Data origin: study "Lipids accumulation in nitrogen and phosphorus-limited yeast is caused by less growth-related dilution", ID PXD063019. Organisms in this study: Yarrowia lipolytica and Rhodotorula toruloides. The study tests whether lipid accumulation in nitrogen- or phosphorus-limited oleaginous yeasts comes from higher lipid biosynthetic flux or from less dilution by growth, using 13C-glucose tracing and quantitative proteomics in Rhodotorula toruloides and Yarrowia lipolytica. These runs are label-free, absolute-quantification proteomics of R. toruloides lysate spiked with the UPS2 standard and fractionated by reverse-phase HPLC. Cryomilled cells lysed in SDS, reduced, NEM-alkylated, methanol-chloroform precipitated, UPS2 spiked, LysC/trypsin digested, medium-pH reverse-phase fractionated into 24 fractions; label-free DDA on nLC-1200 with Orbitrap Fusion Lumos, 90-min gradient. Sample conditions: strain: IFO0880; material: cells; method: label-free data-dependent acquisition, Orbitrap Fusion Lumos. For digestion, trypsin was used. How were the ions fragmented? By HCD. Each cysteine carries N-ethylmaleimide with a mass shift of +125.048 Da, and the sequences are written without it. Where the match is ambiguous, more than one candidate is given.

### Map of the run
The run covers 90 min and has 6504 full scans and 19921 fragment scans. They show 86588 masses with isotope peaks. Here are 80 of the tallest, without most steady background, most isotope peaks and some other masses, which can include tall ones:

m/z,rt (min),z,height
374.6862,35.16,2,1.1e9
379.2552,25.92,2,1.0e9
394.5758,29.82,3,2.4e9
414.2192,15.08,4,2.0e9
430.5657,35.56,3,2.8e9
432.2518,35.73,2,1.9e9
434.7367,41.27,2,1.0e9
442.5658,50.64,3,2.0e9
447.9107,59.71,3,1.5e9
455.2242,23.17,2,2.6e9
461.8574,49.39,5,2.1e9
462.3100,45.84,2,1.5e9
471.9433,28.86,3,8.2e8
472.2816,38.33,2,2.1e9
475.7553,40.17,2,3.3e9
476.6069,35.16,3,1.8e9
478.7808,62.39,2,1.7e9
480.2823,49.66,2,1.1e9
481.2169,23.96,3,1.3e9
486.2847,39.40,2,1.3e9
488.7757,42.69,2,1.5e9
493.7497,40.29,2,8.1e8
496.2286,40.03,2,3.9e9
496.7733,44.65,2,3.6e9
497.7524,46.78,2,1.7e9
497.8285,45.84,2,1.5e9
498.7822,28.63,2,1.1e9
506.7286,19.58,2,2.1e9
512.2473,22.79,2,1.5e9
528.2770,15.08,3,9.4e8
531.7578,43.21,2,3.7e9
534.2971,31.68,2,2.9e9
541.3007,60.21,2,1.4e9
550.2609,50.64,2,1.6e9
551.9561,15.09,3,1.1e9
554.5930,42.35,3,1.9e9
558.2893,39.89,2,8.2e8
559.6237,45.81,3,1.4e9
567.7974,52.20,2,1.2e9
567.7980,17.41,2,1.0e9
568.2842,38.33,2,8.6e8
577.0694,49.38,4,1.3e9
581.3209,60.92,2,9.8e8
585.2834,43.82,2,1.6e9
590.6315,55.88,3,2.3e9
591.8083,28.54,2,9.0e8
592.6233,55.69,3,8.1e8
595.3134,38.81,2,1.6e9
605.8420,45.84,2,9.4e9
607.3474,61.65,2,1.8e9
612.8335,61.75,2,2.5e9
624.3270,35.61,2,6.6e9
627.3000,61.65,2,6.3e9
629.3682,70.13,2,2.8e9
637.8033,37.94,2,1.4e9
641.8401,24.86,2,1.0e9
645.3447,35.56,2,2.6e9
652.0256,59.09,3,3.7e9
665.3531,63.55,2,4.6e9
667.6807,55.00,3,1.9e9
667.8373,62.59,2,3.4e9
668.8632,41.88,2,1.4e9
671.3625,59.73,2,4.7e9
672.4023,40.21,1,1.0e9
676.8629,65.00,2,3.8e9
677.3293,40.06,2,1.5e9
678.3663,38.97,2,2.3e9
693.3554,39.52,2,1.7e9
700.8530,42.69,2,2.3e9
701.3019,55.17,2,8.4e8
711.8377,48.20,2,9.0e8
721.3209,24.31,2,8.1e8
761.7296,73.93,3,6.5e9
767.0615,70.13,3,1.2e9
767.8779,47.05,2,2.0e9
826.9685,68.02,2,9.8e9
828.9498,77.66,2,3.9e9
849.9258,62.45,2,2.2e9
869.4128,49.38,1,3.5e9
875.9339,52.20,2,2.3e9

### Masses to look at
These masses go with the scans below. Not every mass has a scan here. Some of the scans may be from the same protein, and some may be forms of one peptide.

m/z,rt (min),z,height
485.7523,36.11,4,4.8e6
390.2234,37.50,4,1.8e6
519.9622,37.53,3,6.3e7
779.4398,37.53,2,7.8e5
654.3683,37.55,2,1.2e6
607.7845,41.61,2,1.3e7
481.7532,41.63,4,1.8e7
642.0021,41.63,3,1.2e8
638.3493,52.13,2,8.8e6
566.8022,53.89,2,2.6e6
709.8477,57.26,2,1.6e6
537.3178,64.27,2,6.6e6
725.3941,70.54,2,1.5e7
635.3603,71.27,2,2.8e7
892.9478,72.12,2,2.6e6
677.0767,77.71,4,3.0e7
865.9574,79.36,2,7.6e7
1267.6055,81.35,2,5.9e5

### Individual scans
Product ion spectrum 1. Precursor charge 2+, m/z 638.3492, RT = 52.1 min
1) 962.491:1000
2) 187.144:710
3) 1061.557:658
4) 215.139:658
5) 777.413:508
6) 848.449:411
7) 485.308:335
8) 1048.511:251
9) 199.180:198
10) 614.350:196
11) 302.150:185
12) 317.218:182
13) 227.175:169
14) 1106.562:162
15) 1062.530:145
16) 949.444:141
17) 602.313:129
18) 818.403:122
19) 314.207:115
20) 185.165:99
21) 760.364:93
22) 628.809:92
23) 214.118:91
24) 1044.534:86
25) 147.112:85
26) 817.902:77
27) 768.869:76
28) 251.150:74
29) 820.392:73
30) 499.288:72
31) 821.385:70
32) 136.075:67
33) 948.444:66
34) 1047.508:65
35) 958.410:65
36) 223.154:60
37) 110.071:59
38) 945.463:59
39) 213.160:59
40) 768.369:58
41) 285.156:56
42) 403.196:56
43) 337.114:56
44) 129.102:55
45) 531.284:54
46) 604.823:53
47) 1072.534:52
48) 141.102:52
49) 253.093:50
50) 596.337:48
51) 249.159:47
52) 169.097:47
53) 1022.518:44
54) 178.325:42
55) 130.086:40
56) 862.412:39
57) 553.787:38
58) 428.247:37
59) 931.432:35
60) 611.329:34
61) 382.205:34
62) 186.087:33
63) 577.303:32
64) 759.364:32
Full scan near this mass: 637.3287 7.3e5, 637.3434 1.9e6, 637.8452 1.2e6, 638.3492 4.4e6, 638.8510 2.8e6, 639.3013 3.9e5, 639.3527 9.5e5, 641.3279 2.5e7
Sequence: TLVNAYEPAGLK
Est. probability: 0.99
Matched peaks: {"y1": 147.112, "y3": 317.218, "y5": 485.308, "y6": 614.350, "y7": 777.413, "y8": 848.449, "y9": 962.491, "y10": 1061.557, "y10²⁺": 531.284, "b2": 215.139, "b3": 314.207, "b4": 428.247, "b5": 499.288, "y1-H2O": 129.102, "y1-NH3": 130.086, "y6-H2O": 596.337, "y9-NH3": 945.463, "y10-NH3": 1044.534, "a2": 187.144, "internal-PA-CO": 141.102, "internal-PA": 169.097, "internal-LV-CO": 185.165, "internal-NA": 186.087, "internal-LV": 213.160, "internal-VN": 214.118, "internal-VNA": 285.156, "Imm-Y": 136.075}

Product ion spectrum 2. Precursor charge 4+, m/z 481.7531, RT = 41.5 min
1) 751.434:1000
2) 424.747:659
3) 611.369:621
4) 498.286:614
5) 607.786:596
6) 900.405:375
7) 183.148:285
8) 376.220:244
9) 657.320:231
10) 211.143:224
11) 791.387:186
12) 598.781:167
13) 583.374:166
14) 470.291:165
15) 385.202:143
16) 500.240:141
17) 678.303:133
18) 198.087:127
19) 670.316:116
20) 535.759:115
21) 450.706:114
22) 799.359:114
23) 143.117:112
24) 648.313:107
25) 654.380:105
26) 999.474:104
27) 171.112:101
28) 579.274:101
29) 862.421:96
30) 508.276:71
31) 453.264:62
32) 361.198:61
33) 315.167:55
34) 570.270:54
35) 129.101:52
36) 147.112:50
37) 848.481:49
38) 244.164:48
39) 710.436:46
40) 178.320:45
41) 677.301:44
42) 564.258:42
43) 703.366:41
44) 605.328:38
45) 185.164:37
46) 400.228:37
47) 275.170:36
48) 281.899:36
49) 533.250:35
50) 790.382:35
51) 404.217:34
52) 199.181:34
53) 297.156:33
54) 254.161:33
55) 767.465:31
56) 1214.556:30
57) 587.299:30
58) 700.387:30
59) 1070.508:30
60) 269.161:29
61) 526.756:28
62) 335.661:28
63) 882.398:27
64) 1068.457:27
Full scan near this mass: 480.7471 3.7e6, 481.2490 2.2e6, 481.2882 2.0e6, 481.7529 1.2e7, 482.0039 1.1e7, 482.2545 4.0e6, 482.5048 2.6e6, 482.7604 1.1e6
Sequence: RPMIIVGSAVTEHEEGAK
Est. probability: 0.99
Matched peaks: {"y1": 147.112, "y3": 275.170, "y4": 404.217, "y6": 670.316, "y6²⁺": 335.661, "y7": 799.359, "y8": 900.405, "y8²⁺": 450.706, "y9": 999.474, "y9²⁺": 500.240, "y10": 1070.508, "y10²⁺": 535.759, "y11²⁺": 579.274, "y12": 1214.556, "y12²⁺": 607.786, "y13²⁺": 657.320, "b2": 254.161, "b3": 385.202, "b4": 498.286, "b5": 611.369, "b6": 710.436, "b7": 767.465, "y1-H2O": 129.101, "y8-H2O": 882.398, "y10-H2O²⁺": 526.756, "y11-H2O²⁺": 570.270, "y12-H2O²⁺": 598.781, "y13-H2O²⁺": 648.313, "a4": 470.291, "a5": 583.374, "internal-AV-CO": 143.117, "internal-AV": 171.112, "internal-VGSA": 315.167}

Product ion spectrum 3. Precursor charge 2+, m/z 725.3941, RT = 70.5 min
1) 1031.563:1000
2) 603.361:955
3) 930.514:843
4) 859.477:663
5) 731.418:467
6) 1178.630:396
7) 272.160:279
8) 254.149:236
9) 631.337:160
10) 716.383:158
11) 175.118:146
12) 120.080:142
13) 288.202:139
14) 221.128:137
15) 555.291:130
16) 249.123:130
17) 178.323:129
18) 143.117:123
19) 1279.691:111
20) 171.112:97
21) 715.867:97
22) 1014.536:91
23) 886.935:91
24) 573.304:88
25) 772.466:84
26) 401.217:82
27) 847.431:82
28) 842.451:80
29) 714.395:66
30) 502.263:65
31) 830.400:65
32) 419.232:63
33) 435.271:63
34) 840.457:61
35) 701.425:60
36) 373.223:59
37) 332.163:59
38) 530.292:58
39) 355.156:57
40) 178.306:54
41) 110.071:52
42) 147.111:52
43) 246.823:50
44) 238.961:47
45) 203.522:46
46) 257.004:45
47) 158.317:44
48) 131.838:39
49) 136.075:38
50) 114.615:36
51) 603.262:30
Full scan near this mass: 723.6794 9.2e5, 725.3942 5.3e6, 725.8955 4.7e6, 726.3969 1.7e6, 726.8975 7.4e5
Sequence: GLTFTAQQPAFLR
Est. probability: 0.99
Matched peaks: {"y1": 175.118, "y2": 288.202, "y3": 435.271, "y5": 603.361, "y6": 731.418, "y7": 859.477, "y8": 930.514, "y9": 1031.563, "y10": 1178.630, "b2": 171.112, "b3": 272.160, "b4": 419.232, "b8": 847.431, "y6-NH3": 714.395, "y7-NH3": 842.451, "y9-NH3": 1014.536, "y11-H2O²⁺": 631.337, "b3-H2O": 254.149, "b4-H2O": 401.217, "b5-H2O": 502.263, "b6-H2O": 573.304, "b8-NH3": 830.400, "a2": 143.117, "prec-H2O²⁺": 716.383, "internal-TF-CO": 221.128, "internal-TF": 249.123, "Imm-F": 120.080}

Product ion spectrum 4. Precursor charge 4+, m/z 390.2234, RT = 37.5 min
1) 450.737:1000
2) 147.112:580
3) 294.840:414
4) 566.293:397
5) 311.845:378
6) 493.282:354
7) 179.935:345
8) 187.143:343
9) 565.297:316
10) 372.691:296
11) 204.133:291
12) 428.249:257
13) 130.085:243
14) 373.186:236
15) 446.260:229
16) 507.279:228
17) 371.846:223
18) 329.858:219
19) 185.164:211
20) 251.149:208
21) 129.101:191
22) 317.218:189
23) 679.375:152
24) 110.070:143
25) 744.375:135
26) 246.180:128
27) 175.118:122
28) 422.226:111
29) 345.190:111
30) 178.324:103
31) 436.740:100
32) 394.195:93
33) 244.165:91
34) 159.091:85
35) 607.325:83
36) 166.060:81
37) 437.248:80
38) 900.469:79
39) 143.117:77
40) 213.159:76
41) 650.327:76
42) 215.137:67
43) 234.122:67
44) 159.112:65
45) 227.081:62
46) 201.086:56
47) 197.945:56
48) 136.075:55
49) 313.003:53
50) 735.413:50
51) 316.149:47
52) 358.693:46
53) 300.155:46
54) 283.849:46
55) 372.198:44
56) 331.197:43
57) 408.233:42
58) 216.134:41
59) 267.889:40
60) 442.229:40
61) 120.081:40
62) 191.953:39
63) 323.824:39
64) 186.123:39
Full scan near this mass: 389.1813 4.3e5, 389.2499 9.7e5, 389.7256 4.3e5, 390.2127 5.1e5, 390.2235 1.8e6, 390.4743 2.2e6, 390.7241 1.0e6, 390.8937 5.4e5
Sequence: IHQVEHVGIVEAVK
Est. probability: 0.99
Matched peaks: {"y1": 147.112, "y2": 246.180, "y3": 317.218, "y3²⁺": 159.112, "y4": 446.260, "b2": 251.149, "b5": 607.325, "b6": 744.375, "b6²⁺": 372.691, "b7²⁺": 422.226, "b8": 900.469, "b8²⁺": 450.737, "b9²⁺": 507.279, "y1-H2O": 129.101, "y1-NH3": 130.085, "y4-H2O": 428.249, "internal-VEA": 300.155, "Imm-H": 110.070}

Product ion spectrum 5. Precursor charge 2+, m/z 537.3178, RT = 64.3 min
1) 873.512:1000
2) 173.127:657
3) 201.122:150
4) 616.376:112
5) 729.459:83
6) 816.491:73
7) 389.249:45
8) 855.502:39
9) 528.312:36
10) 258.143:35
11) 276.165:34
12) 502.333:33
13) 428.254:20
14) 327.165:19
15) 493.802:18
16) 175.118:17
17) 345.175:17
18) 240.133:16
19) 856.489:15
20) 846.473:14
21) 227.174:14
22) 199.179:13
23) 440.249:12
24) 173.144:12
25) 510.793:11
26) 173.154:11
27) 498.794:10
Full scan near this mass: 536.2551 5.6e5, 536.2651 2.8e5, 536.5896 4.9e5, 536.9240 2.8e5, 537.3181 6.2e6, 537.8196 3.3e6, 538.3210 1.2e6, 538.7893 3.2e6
Sequence: SIGSLNLLTR
Est. probability: 0.99
Matched peaks: {"y1": 175.118, "y2": 276.165, "y3": 389.249, "y4": 502.333, "y5": 616.376, "y6": 729.459, "y7": 816.491, "y8": 873.512, "y9²⁺": 493.802, "b2": 201.122, "b3": 258.143, "b4": 345.175, "y8-H2O": 855.502, "y8-NH3": 856.489, "y8-H2O²⁺": 428.254, "b3-H2O": 240.133, "b4-H2O": 327.165, "b5-H2O": 440.249, "a2": 173.127, "prec-H2O²⁺": 528.312, "internal-LL-CO": 199.179, "internal-LL": 227.174}

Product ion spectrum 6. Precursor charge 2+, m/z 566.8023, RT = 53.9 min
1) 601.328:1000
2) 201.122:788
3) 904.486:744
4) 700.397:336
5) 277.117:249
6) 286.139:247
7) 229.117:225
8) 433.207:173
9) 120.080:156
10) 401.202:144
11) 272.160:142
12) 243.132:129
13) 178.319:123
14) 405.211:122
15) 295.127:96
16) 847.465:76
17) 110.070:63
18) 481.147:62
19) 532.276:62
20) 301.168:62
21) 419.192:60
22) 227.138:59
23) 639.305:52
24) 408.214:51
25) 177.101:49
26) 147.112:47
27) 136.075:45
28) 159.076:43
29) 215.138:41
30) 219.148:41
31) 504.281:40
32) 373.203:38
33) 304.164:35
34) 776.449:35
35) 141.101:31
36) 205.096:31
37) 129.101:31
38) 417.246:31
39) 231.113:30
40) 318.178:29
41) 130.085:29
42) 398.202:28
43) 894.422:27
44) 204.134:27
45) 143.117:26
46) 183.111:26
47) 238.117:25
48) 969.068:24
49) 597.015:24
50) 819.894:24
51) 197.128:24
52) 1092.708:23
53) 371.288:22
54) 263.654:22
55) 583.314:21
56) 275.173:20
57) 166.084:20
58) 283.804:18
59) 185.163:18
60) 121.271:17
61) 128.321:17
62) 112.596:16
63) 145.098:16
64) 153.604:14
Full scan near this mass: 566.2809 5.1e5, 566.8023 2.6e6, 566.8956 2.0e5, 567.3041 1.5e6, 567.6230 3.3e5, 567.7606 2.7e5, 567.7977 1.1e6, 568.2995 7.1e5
Sequence: DIGFVPSAAAGK
Est. probability: 0.99
Matched peaks: {"y1": 147.112, "y2": 204.134, "y3": 275.173, "y5": 417.246, "y6": 504.281, "y7": 601.328, "y7²⁺": 301.168, "y8": 700.397, "y9": 847.465, "y10": 904.486, "b2": 229.117, "b3": 286.139, "b4": 433.207, "b5": 532.276, "y1-H2O": 129.101, "y1-NH3": 130.085, "y7-H2O": 583.314, "a2": 201.122, "a4": 405.211, "internal-SA": 159.076, "internal-GF-CO": 177.101, "internal-VP": 197.128, "internal-GF": 205.096, "internal-GFV": 304.164, "internal-IGF": 318.178, "internal-PSAAA": 398.202, "Imm-F": 120.080}

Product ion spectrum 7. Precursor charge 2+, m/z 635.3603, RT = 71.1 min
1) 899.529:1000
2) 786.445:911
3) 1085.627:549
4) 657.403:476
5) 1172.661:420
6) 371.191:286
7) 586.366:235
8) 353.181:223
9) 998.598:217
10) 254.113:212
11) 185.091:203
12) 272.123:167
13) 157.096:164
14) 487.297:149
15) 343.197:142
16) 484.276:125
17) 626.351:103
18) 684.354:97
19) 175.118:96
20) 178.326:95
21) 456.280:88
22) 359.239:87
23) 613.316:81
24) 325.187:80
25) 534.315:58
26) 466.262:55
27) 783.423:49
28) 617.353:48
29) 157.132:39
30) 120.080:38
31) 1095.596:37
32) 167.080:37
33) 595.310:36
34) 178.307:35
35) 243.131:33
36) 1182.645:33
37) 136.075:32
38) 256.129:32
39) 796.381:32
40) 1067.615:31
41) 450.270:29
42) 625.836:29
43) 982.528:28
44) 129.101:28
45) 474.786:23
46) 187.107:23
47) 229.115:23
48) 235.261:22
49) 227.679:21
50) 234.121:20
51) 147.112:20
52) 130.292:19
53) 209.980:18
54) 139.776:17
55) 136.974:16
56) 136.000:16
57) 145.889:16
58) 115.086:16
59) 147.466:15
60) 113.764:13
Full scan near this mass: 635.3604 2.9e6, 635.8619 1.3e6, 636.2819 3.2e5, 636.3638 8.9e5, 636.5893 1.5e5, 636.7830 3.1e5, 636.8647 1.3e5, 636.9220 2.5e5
Sequence: PSSVLEAVQALR
Est. probability: 0.99
Matched peaks: {"y1": 175.118, "y3": 359.239, "y4": 487.297, "y5": 586.366, "y6": 657.403, "y7": 786.445, "y8": 899.529, "y8²⁺": 450.270, "y9": 998.598, "y10": 1085.627, "y11": 1172.661, "b2": 185.091, "b3": 272.123, "b4": 371.191, "b5": 484.276, "b6": 613.316, "b7": 684.354, "b8": 783.423, "b11": 1095.596, "y10-H2O": 1067.615, "y10-H2O²⁺": 534.315, "b2-H2O": 167.080, "b3-H2O": 254.113, "b4-H2O": 353.181, "b5-H2O": 466.262, "b6-H2O": 595.310, "a2": 157.096, "a4": 343.197, "a5": 456.280, "prec-H2O²⁺": 626.351, "internal-SV": 187.107, "internal-LE": 243.131}

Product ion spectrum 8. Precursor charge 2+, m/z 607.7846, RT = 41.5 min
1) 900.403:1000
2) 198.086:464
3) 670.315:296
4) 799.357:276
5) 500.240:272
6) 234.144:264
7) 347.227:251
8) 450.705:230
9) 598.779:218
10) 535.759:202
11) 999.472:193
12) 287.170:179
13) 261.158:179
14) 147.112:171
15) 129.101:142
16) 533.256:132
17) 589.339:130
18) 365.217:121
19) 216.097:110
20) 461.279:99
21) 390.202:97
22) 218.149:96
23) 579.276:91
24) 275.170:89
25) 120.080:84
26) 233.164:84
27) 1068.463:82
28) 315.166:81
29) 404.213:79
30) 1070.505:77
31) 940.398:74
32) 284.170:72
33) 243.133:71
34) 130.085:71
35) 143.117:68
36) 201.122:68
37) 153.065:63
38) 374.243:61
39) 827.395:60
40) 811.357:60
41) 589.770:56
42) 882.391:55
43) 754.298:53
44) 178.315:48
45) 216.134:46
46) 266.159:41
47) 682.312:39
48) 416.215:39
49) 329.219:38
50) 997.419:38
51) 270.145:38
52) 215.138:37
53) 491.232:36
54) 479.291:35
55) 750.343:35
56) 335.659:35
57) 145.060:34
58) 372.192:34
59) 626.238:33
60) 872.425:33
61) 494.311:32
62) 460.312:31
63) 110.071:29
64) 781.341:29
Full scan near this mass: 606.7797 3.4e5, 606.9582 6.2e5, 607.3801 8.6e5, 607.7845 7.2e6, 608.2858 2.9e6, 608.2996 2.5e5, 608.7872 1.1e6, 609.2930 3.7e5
Compared with scan 2, the neutral mass is about 709.43 Da lighter. The two peak together, so the shorter may have broken off the longer in the ion source. Shared peaks include scan 2's y7, y8, y8²⁺, y9, y9²⁺, y10, y10²⁺ and y11²⁺.
Sequence: GSAVTEHEEGAK
Est. probability: 0.99
Matched peaks: {"y1": 147.112, "y2": 218.149, "y3": 275.170, "y4": 404.213, "y5": 533.256, "y6": 670.315, "y6²⁺": 335.659, "y7": 799.357, "y8": 900.403, "y8²⁺": 450.705, "y9": 999.472, "y9²⁺": 500.240, "y10": 1070.505, "y10²⁺": 535.759, "y11²⁺": 579.276, "b2": 145.060, "b3": 216.097, "b4": 315.166, "b5": 416.215, "b7": 682.312, "b8": 811.357, "b9": 940.398, "b10": 997.419, "b11": 1068.463, "y1-H2O": 129.101, "y1-NH3": 130.085, "y2-NH3": 201.122, "y7-H2O": 781.341, "y8-H2O": 882.391, "y9-H2O²⁺": 491.232, "b3-H2O": 198.086, "a4": 287.170, "prec-H2O²⁺": 598.779, "Imm-H": 110.071}

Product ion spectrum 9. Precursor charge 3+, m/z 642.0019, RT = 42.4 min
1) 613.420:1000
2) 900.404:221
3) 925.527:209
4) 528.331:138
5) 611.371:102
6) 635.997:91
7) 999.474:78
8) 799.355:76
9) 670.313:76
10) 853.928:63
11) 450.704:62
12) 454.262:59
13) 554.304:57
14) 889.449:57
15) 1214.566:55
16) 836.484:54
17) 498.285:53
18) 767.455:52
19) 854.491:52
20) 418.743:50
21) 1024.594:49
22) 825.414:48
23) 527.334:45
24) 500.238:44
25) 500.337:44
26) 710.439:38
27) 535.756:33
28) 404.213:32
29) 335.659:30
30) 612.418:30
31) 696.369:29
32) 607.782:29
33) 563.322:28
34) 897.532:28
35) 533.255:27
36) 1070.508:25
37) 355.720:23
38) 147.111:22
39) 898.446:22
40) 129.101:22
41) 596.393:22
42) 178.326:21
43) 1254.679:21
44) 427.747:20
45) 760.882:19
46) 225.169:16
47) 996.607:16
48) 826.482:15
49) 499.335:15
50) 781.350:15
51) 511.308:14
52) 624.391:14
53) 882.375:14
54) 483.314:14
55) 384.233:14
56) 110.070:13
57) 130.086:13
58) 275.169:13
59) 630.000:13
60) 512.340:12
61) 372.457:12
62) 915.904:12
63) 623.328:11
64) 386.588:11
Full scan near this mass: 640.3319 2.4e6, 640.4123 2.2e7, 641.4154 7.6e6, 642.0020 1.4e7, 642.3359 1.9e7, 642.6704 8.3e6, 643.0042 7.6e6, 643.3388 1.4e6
Same neutral mass as scan 2, in a different charge state. Shared peaks include that scan's y8, y8²⁺, y9, y9²⁺, y10, y10²⁺, y12 and y12²⁺.
Sequence: RPMIIVGSAVTEHEEGAK
Est. probability: 0.99
Matched peaks: {"y1": 147.111, "y3": 275.169, "y4": 404.213, "y5": 533.255, "y6": 670.313, "y6²⁺": 335.659, "y7": 799.355, "y8": 900.404, "y8²⁺": 450.704, "y9": 999.474, "y9²⁺": 500.238, "y10": 1070.508, "y10²⁺": 535.756, "y12": 1214.566, "y12²⁺": 607.782, "b4": 498.285, "b5": 611.371, "b6": 710.439, "b6²⁺": 355.720, "b7": 767.455, "b7²⁺": 384.233, "b8": 854.491, "b8²⁺": 427.747, "b9": 925.527, "b10": 1024.594, "b11²⁺": 563.322, "b12": 1254.679, "b13²⁺": 696.369, "b15²⁺": 825.414, "b16²⁺": 853.928, "b17²⁺": 889.449, "y1-H2O": 129.101, "y1-NH3": 130.086, "y7-H2O": 781.350, "b8-H2O": 836.484, "b8-H2O²⁺": 418.743, "b9-H2O²⁺": 454.262, "a9": 897.532, "prec-H2O³⁺": 635.997, "Imm-H": 110.070}

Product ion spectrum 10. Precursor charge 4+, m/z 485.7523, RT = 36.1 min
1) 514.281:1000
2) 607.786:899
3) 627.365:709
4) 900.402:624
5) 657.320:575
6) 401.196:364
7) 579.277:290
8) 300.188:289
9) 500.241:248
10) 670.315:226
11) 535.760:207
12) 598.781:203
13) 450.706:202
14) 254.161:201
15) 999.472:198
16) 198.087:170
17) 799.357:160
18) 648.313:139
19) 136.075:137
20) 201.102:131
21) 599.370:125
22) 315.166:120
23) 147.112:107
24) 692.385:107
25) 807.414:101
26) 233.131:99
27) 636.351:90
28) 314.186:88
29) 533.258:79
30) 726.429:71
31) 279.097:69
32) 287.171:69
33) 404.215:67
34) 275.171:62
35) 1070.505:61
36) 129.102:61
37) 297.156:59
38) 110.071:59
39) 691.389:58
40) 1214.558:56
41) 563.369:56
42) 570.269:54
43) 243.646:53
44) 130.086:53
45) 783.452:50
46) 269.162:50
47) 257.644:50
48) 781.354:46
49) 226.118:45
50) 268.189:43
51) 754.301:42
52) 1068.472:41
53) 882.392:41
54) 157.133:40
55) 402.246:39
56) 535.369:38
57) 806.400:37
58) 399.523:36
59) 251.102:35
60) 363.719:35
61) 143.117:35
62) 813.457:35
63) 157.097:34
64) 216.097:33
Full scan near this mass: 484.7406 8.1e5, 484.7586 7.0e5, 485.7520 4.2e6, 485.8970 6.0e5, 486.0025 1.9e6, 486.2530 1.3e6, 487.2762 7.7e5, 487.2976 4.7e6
Relative to scan 9, the neutral mass is about 16.00 Da heavier. Shared peaks include scan 9's y8, y8²⁺, y9, y9²⁺, y10, y10²⁺, y12 and y12²⁺. Moved by the same mass, divided by the ion's charge: that scan's b4 to 514.281, b5 to 627.365, b6 to 726.429, b6²⁺ to 363.719, b7 to 783.452.
Sequence: RPM[Oxidation]IIVGSAVTEHEEGAK
Est. probability: 0.99
Matched peaks: {"y1": 147.112, "y3": 275.171, "y4": 404.215, "y5": 533.258, "y6": 670.315, "y7": 799.357, "y8": 900.402, "y8²⁺": 450.706, "y9": 999.472, "y9²⁺": 500.241, "y10": 1070.505, "y10²⁺": 535.760, "y11²⁺": 579.277, "y12": 1214.558, "y12²⁺": 607.786, "y13²⁺": 657.320, "b2": 254.161, "b3": 401.196, "b3²⁺": 201.102, "b4": 514.281, "b4²⁺": 257.644, "b5": 627.365, "b5²⁺": 314.186, "b6": 726.429, "b6²⁺": 363.719, "b7": 783.452, "y1-H2O": 129.102, "y1-NH3": 130.086, "y7-H2O": 781.354, "y8-H2O": 882.392, "y11-H2O²⁺": 570.269, "y12-H2O²⁺": 598.781, "y13-H2O²⁺": 648.313, "b5-CH4SO": 563.369, "a5": 599.370, "internal-VG": 157.097, "internal-GSA-H2O": 198.087, "internal-GSA": 216.097, "internal-VGSA": 315.166, "Imm-H": 110.071}

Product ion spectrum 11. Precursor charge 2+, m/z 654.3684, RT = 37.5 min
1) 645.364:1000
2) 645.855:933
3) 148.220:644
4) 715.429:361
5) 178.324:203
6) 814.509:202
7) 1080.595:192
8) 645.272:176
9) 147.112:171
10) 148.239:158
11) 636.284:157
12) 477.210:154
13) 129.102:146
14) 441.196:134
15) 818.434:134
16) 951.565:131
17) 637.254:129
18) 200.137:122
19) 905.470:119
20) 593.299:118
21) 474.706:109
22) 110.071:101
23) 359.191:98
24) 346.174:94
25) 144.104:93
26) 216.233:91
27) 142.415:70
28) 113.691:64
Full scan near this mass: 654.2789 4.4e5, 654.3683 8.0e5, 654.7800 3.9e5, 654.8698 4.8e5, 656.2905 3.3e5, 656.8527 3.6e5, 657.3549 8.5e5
Sequence: QVEHVGIVEAVK
Est. probability: 0.90
Matched peaks: {"y1": 147.112, "y7": 715.429, "y9": 951.565, "y10": 1080.595, "b5": 593.299, "y1-H2O": 129.102, "b4-NH3": 477.210, "a2": 200.137, "prec-H2O²⁺": 645.364, "prec-NH3²⁺": 645.855, "Imm-H": 110.071}

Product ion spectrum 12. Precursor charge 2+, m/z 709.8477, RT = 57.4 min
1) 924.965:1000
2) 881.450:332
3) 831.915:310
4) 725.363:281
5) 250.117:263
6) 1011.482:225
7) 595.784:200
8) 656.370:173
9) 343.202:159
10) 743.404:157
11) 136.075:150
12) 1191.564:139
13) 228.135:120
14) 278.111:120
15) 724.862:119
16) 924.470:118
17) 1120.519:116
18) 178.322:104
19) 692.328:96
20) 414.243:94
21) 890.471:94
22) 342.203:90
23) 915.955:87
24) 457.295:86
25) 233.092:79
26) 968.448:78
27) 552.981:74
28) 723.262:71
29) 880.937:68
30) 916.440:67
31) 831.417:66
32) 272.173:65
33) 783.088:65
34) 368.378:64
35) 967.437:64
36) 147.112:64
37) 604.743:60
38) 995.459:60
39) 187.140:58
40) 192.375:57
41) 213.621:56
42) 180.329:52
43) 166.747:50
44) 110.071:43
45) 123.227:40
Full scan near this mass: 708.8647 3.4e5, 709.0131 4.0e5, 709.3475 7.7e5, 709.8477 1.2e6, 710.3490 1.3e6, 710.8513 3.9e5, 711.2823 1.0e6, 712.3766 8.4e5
Sequence: LNADDFSPSSIPR
Est. probability: 0.90
Matched peaks: {"y2": 272.173, "y6": 656.370, "y7": 743.404, "y8": 890.471, "y10": 1120.519, "y11": 1191.564, "b2": 228.135}

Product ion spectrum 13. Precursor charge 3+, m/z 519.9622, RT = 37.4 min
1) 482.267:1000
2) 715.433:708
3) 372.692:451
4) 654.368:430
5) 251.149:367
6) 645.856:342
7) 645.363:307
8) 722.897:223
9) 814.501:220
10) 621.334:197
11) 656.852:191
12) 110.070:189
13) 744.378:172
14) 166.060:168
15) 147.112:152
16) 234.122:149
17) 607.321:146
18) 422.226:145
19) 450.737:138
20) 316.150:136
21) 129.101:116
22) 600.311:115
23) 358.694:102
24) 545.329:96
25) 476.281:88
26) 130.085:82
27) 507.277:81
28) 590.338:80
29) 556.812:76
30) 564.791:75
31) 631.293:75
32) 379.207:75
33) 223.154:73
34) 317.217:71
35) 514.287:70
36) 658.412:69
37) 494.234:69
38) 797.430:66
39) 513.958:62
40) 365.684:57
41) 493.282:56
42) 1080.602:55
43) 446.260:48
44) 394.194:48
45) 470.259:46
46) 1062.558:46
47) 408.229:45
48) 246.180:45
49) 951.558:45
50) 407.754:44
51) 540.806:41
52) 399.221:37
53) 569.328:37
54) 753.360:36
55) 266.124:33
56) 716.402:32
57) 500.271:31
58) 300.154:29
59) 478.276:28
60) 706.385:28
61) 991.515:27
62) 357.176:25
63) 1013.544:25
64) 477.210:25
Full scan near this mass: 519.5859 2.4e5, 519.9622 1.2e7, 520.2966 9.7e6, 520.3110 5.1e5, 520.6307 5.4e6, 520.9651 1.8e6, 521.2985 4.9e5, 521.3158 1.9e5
The same neutral mass as scan 4, at another charge and at about the same time. Recurring here: scan 4's b6²⁺, b7²⁺, b8²⁺, b9²⁺, y1, y2, y3 and y4.
Sequence: IHQVEHVGIVEAVK
Est. probability: 0.99
Matched peaks: {"y1": 147.112, "y2": 246.180, "y3": 317.217, "y4": 446.260, "y5": 545.329, "y6": 658.412, "y7": 715.433, "y8": 814.501, "y8²⁺": 407.754, "y9": 951.558, "y9²⁺": 476.281, "y10": 1080.602, "y10²⁺": 540.806, "y11²⁺": 590.338, "y12²⁺": 654.368, "y13²⁺": 722.897, "y13³⁺": 482.267, "b2": 251.149, "b3": 379.207, "b4": 478.276, "b5": 607.321, "b6": 744.378, "b6²⁺": 372.692, "b7²⁺": 422.226, "b8²⁺": 450.737, "b9": 1013.544, "b9²⁺": 507.277, "b10²⁺": 556.812, "b11²⁺": 621.334, "b12²⁺": 656.852, "b13²⁺": 706.385, "y1-H2O": 129.101, "y1-NH3": 130.085, "y12-H2O²⁺": 645.363, "y12-NH3²⁺": 645.856, "a2": 223.154, "prec-H2O³⁺": 513.958, "prec-NH3³⁺": 514.287, "internal-HQ": 266.124, "internal-VEA": 300.154, "internal-QVE": 357.176, "internal-GIVE": 399.221, "internal-HQVE": 494.234, "Imm-H": 110.070}

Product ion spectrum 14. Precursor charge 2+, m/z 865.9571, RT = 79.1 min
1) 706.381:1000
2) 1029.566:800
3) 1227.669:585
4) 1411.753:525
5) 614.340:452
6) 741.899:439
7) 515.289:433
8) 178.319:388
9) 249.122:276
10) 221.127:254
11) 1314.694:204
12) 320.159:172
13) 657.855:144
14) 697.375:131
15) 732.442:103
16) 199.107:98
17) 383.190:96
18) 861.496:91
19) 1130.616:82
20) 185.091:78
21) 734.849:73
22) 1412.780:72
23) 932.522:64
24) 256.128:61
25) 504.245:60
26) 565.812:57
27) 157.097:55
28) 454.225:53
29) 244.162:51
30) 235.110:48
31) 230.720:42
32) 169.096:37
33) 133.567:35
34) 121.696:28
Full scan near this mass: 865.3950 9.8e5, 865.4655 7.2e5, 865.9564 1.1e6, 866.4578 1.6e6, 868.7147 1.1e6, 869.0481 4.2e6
Sequence: TFAPSPTPAESFPLLR
Est. probability: 0.99
Matched peaks: {"y6": 732.442, "y8": 932.522, "y9": 1029.566, "y9²⁺": 515.289, "y10": 1130.616, "y10²⁺": 565.812, "y11": 1227.669, "y11²⁺": 614.340, "y12": 1314.694, "y12²⁺": 657.855, "y13": 1411.753, "y13²⁺": 706.381, "y14²⁺": 741.899, "b2": 249.122, "b3": 320.159, "b5": 504.245, "y13-H2O²⁺": 697.375, "a2": 221.127, "internal-PS-CO": 157.097, "internal-AP": 169.096, "internal-PS": 185.091, "internal-PT": 199.107, "internal-APS": 256.128, "internal-PSPT": 383.190}

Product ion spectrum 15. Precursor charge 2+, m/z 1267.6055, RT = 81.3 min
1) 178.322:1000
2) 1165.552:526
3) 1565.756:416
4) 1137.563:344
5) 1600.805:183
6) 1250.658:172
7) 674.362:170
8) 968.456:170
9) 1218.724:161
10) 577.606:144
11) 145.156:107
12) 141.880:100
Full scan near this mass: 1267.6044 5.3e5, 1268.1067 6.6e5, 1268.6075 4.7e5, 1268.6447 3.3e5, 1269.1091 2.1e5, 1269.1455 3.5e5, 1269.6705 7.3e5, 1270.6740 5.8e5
Sequence: GFPNDNPQVWEIYNSVAQTQAR
Est. probability: 0.60
Matched peaks: {"y6": 674.362, "y10": 1137.563, "y11": 1250.658, "y13": 1565.756, "y20²⁺": 1165.552}

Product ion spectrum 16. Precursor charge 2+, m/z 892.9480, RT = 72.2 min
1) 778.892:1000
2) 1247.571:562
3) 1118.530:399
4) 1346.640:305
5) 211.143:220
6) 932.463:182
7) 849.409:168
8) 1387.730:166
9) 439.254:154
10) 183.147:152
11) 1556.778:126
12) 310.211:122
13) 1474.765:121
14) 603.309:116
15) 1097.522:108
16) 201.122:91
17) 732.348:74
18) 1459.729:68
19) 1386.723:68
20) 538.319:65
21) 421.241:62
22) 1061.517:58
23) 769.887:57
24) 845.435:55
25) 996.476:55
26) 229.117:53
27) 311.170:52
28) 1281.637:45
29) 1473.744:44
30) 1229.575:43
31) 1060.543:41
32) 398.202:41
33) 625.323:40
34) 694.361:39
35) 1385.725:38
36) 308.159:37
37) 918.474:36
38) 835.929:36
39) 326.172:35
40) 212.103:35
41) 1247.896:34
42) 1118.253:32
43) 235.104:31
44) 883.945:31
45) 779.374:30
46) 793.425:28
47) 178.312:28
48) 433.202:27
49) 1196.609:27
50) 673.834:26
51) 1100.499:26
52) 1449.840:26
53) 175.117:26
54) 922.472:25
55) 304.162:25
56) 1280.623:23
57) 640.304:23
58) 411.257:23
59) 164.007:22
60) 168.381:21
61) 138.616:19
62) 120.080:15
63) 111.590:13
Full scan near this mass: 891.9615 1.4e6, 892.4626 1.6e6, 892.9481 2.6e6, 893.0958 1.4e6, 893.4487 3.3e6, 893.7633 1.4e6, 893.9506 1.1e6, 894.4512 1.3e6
Sequence: EVPLVEGESLEGLEER
Est. probability: 0.99
Matched peaks: {"y1": 175.117, "y2": 304.162, "y3": 433.202, "y5": 603.309, "y6": 732.348, "y7": 845.435, "y8": 932.463, "y9": 1061.517, "y10": 1118.530, "y11": 1247.571, "y12": 1346.640, "y12²⁺": 673.834, "y13": 1459.729, "y14": 1556.778, "y14²⁺": 778.892, "b2": 229.117, "b3": 326.172, "b4": 439.254, "b5": 538.319, "y11-H2O": 1229.575, "y14-H2O²⁺": 769.887, "b3-H2O": 308.159, "b4-H2O": 421.241, "a2": 201.122, "a4": 411.257, "prec-H2O²⁺": 883.945, "internal-PL-CO": 183.147, "internal-PL": 211.143, "internal-VPL": 310.211}

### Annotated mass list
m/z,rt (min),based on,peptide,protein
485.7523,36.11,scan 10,RPM[Oxidation]IIVGSAVTEHEEGAK,"NADH-ubiquinone oxidoreductase 78 kDa subunit, mitochondrial (A0A0K3CAL9)"
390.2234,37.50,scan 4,IHQVEHVGIVEAVK,BY PROTMAP: gi|342319798|gb|EGU11744.1| putative Phosphoribosylglycinamide formyltransferase [Rhodotorula glutinis ATCC 204091] (A0A0K3CGY1)
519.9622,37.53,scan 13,IHQVEHVGIVEAVK,BY PROTMAP: gi|342319798|gb|EGU11744.1| putative Phosphoribosylglycinamide formyltransferase [Rhodotorula glutinis ATCC 204091] (A0A0K3CGY1)
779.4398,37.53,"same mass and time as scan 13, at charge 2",IHQVEHVGIVEAVK,BY PROTMAP: gi|342319798|gb|EGU11744.1| putative Phosphoribosylglycinamide formyltransferase [Rhodotorula glutinis ATCC 204091] (A0A0K3CGY1)
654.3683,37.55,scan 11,QVEHVGIVEAVK,BY PROTMAP: gi|342319798|gb|EGU11744.1| putative Phosphoribosylglycinamide formyltransferase [Rhodotorula glutinis ATCC 204091] (A0A0K3CGY1)
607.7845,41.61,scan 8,GSAVTEHEEGAK,"NADH-ubiquinone oxidoreductase 78 kDa subunit, mitochondrial (A0A0K3CAL9)"
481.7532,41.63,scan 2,RPMIIVGSAVTEHEEGAK,"NADH-ubiquinone oxidoreductase 78 kDa subunit, mitochondrial (A0A0K3CAL9)"
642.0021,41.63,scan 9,RPMIIVGSAVTEHEEGAK,"NADH-ubiquinone oxidoreductase 78 kDa subunit, mitochondrial (A0A0K3CAL9)"
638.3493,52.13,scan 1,TLVNAYEPAGLK,Autophagy-related protein 4 (A0A2T0AEQ9)
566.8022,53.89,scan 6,DIGFVPSAAAGK,"NADH-ubiquinone oxidoreductase 78 kDa subunit, mitochondrial (A0A0K3CAL9)"
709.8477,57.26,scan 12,LNADDFSPSSIPR,"NADH-ubiquinone oxidoreductase 78 kDa subunit, mitochondrial (A0A0K3CAL9)"
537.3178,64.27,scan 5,SIGSLNLLTR,Autophagy-related protein 4 (A0A2T0AEQ9)
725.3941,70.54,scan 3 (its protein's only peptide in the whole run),GLTFTAQQPAFLR,RHTO0S02e11562g1_1 (A0A061AR13) (rests on one peptide)
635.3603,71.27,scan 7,PSSVLEAVQALR,"NADH-ubiquinone oxidoreductase 78 kDa subunit, mitochondrial (A0A0K3CAL9)"
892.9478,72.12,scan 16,EVPLVEGESLEGLEER,BY PROTMAP: gi|342319798|gb|EGU11744.1| putative Phosphoribosylglycinamide formyltransferase [Rhodotorula glutinis ATCC 204091] (A0A0K3CGY1)
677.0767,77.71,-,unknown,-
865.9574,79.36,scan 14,TFAPSPTPAESFPLLR,BY PROTMAP: gi|342319798|gb|EGU11744.1| putative Phosphoribosylglycinamide formyltransferase [Rhodotorula glutinis ATCC 204091] (A0A0K3CGY1)
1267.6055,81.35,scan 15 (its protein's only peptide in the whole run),GFPNDNPQVWEIYNSVAQTQAR (uncertain),"BY PROTMAP: gi|472585757|gb|EMS23308.1| DUF1479 domain protein [Rhodosporidium toruloides NP11] gi|647400556|emb|CDR46124.1| RHTO0S12e00716g1_1 [Rhodosporidium toruloides] (A0A0K3CUB9), if the peptide is right (rests on one peptide)"

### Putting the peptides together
- Scans 1 and 5: 2 peptides of Autophagy-related protein 4 (AAT19DRAFT_13496, A0A2T0AEQ9). These scans cover residues 173-182 and 830-841 of its 1139 residues.
- Scans 2, 6, 7, 8, 9, 10 and 12: 5 peptides of NADH-ubiquinone oxidoreductase 78 kDa subunit, mitochondrial (FGENESH: predicted gene_3.235, A0A0K3CAL9). These scans cover residues 506-523, 561-572, 581-593 and 693-704 of its 778 residues.
- Scans 4, 11, 13, 14 and 16: 4 peptides of BY PROTMAP: gi|342319798|gb|EGU11744.1| putative Phosphoribosylglycinamide formyltransferase [Rhodotorula glutinis ATCC 204091] (FGENESH: predicted gene_4.78, A0A0K3CGY1). These scans cover residues 87-102 and 294-323 of its 1001 residues.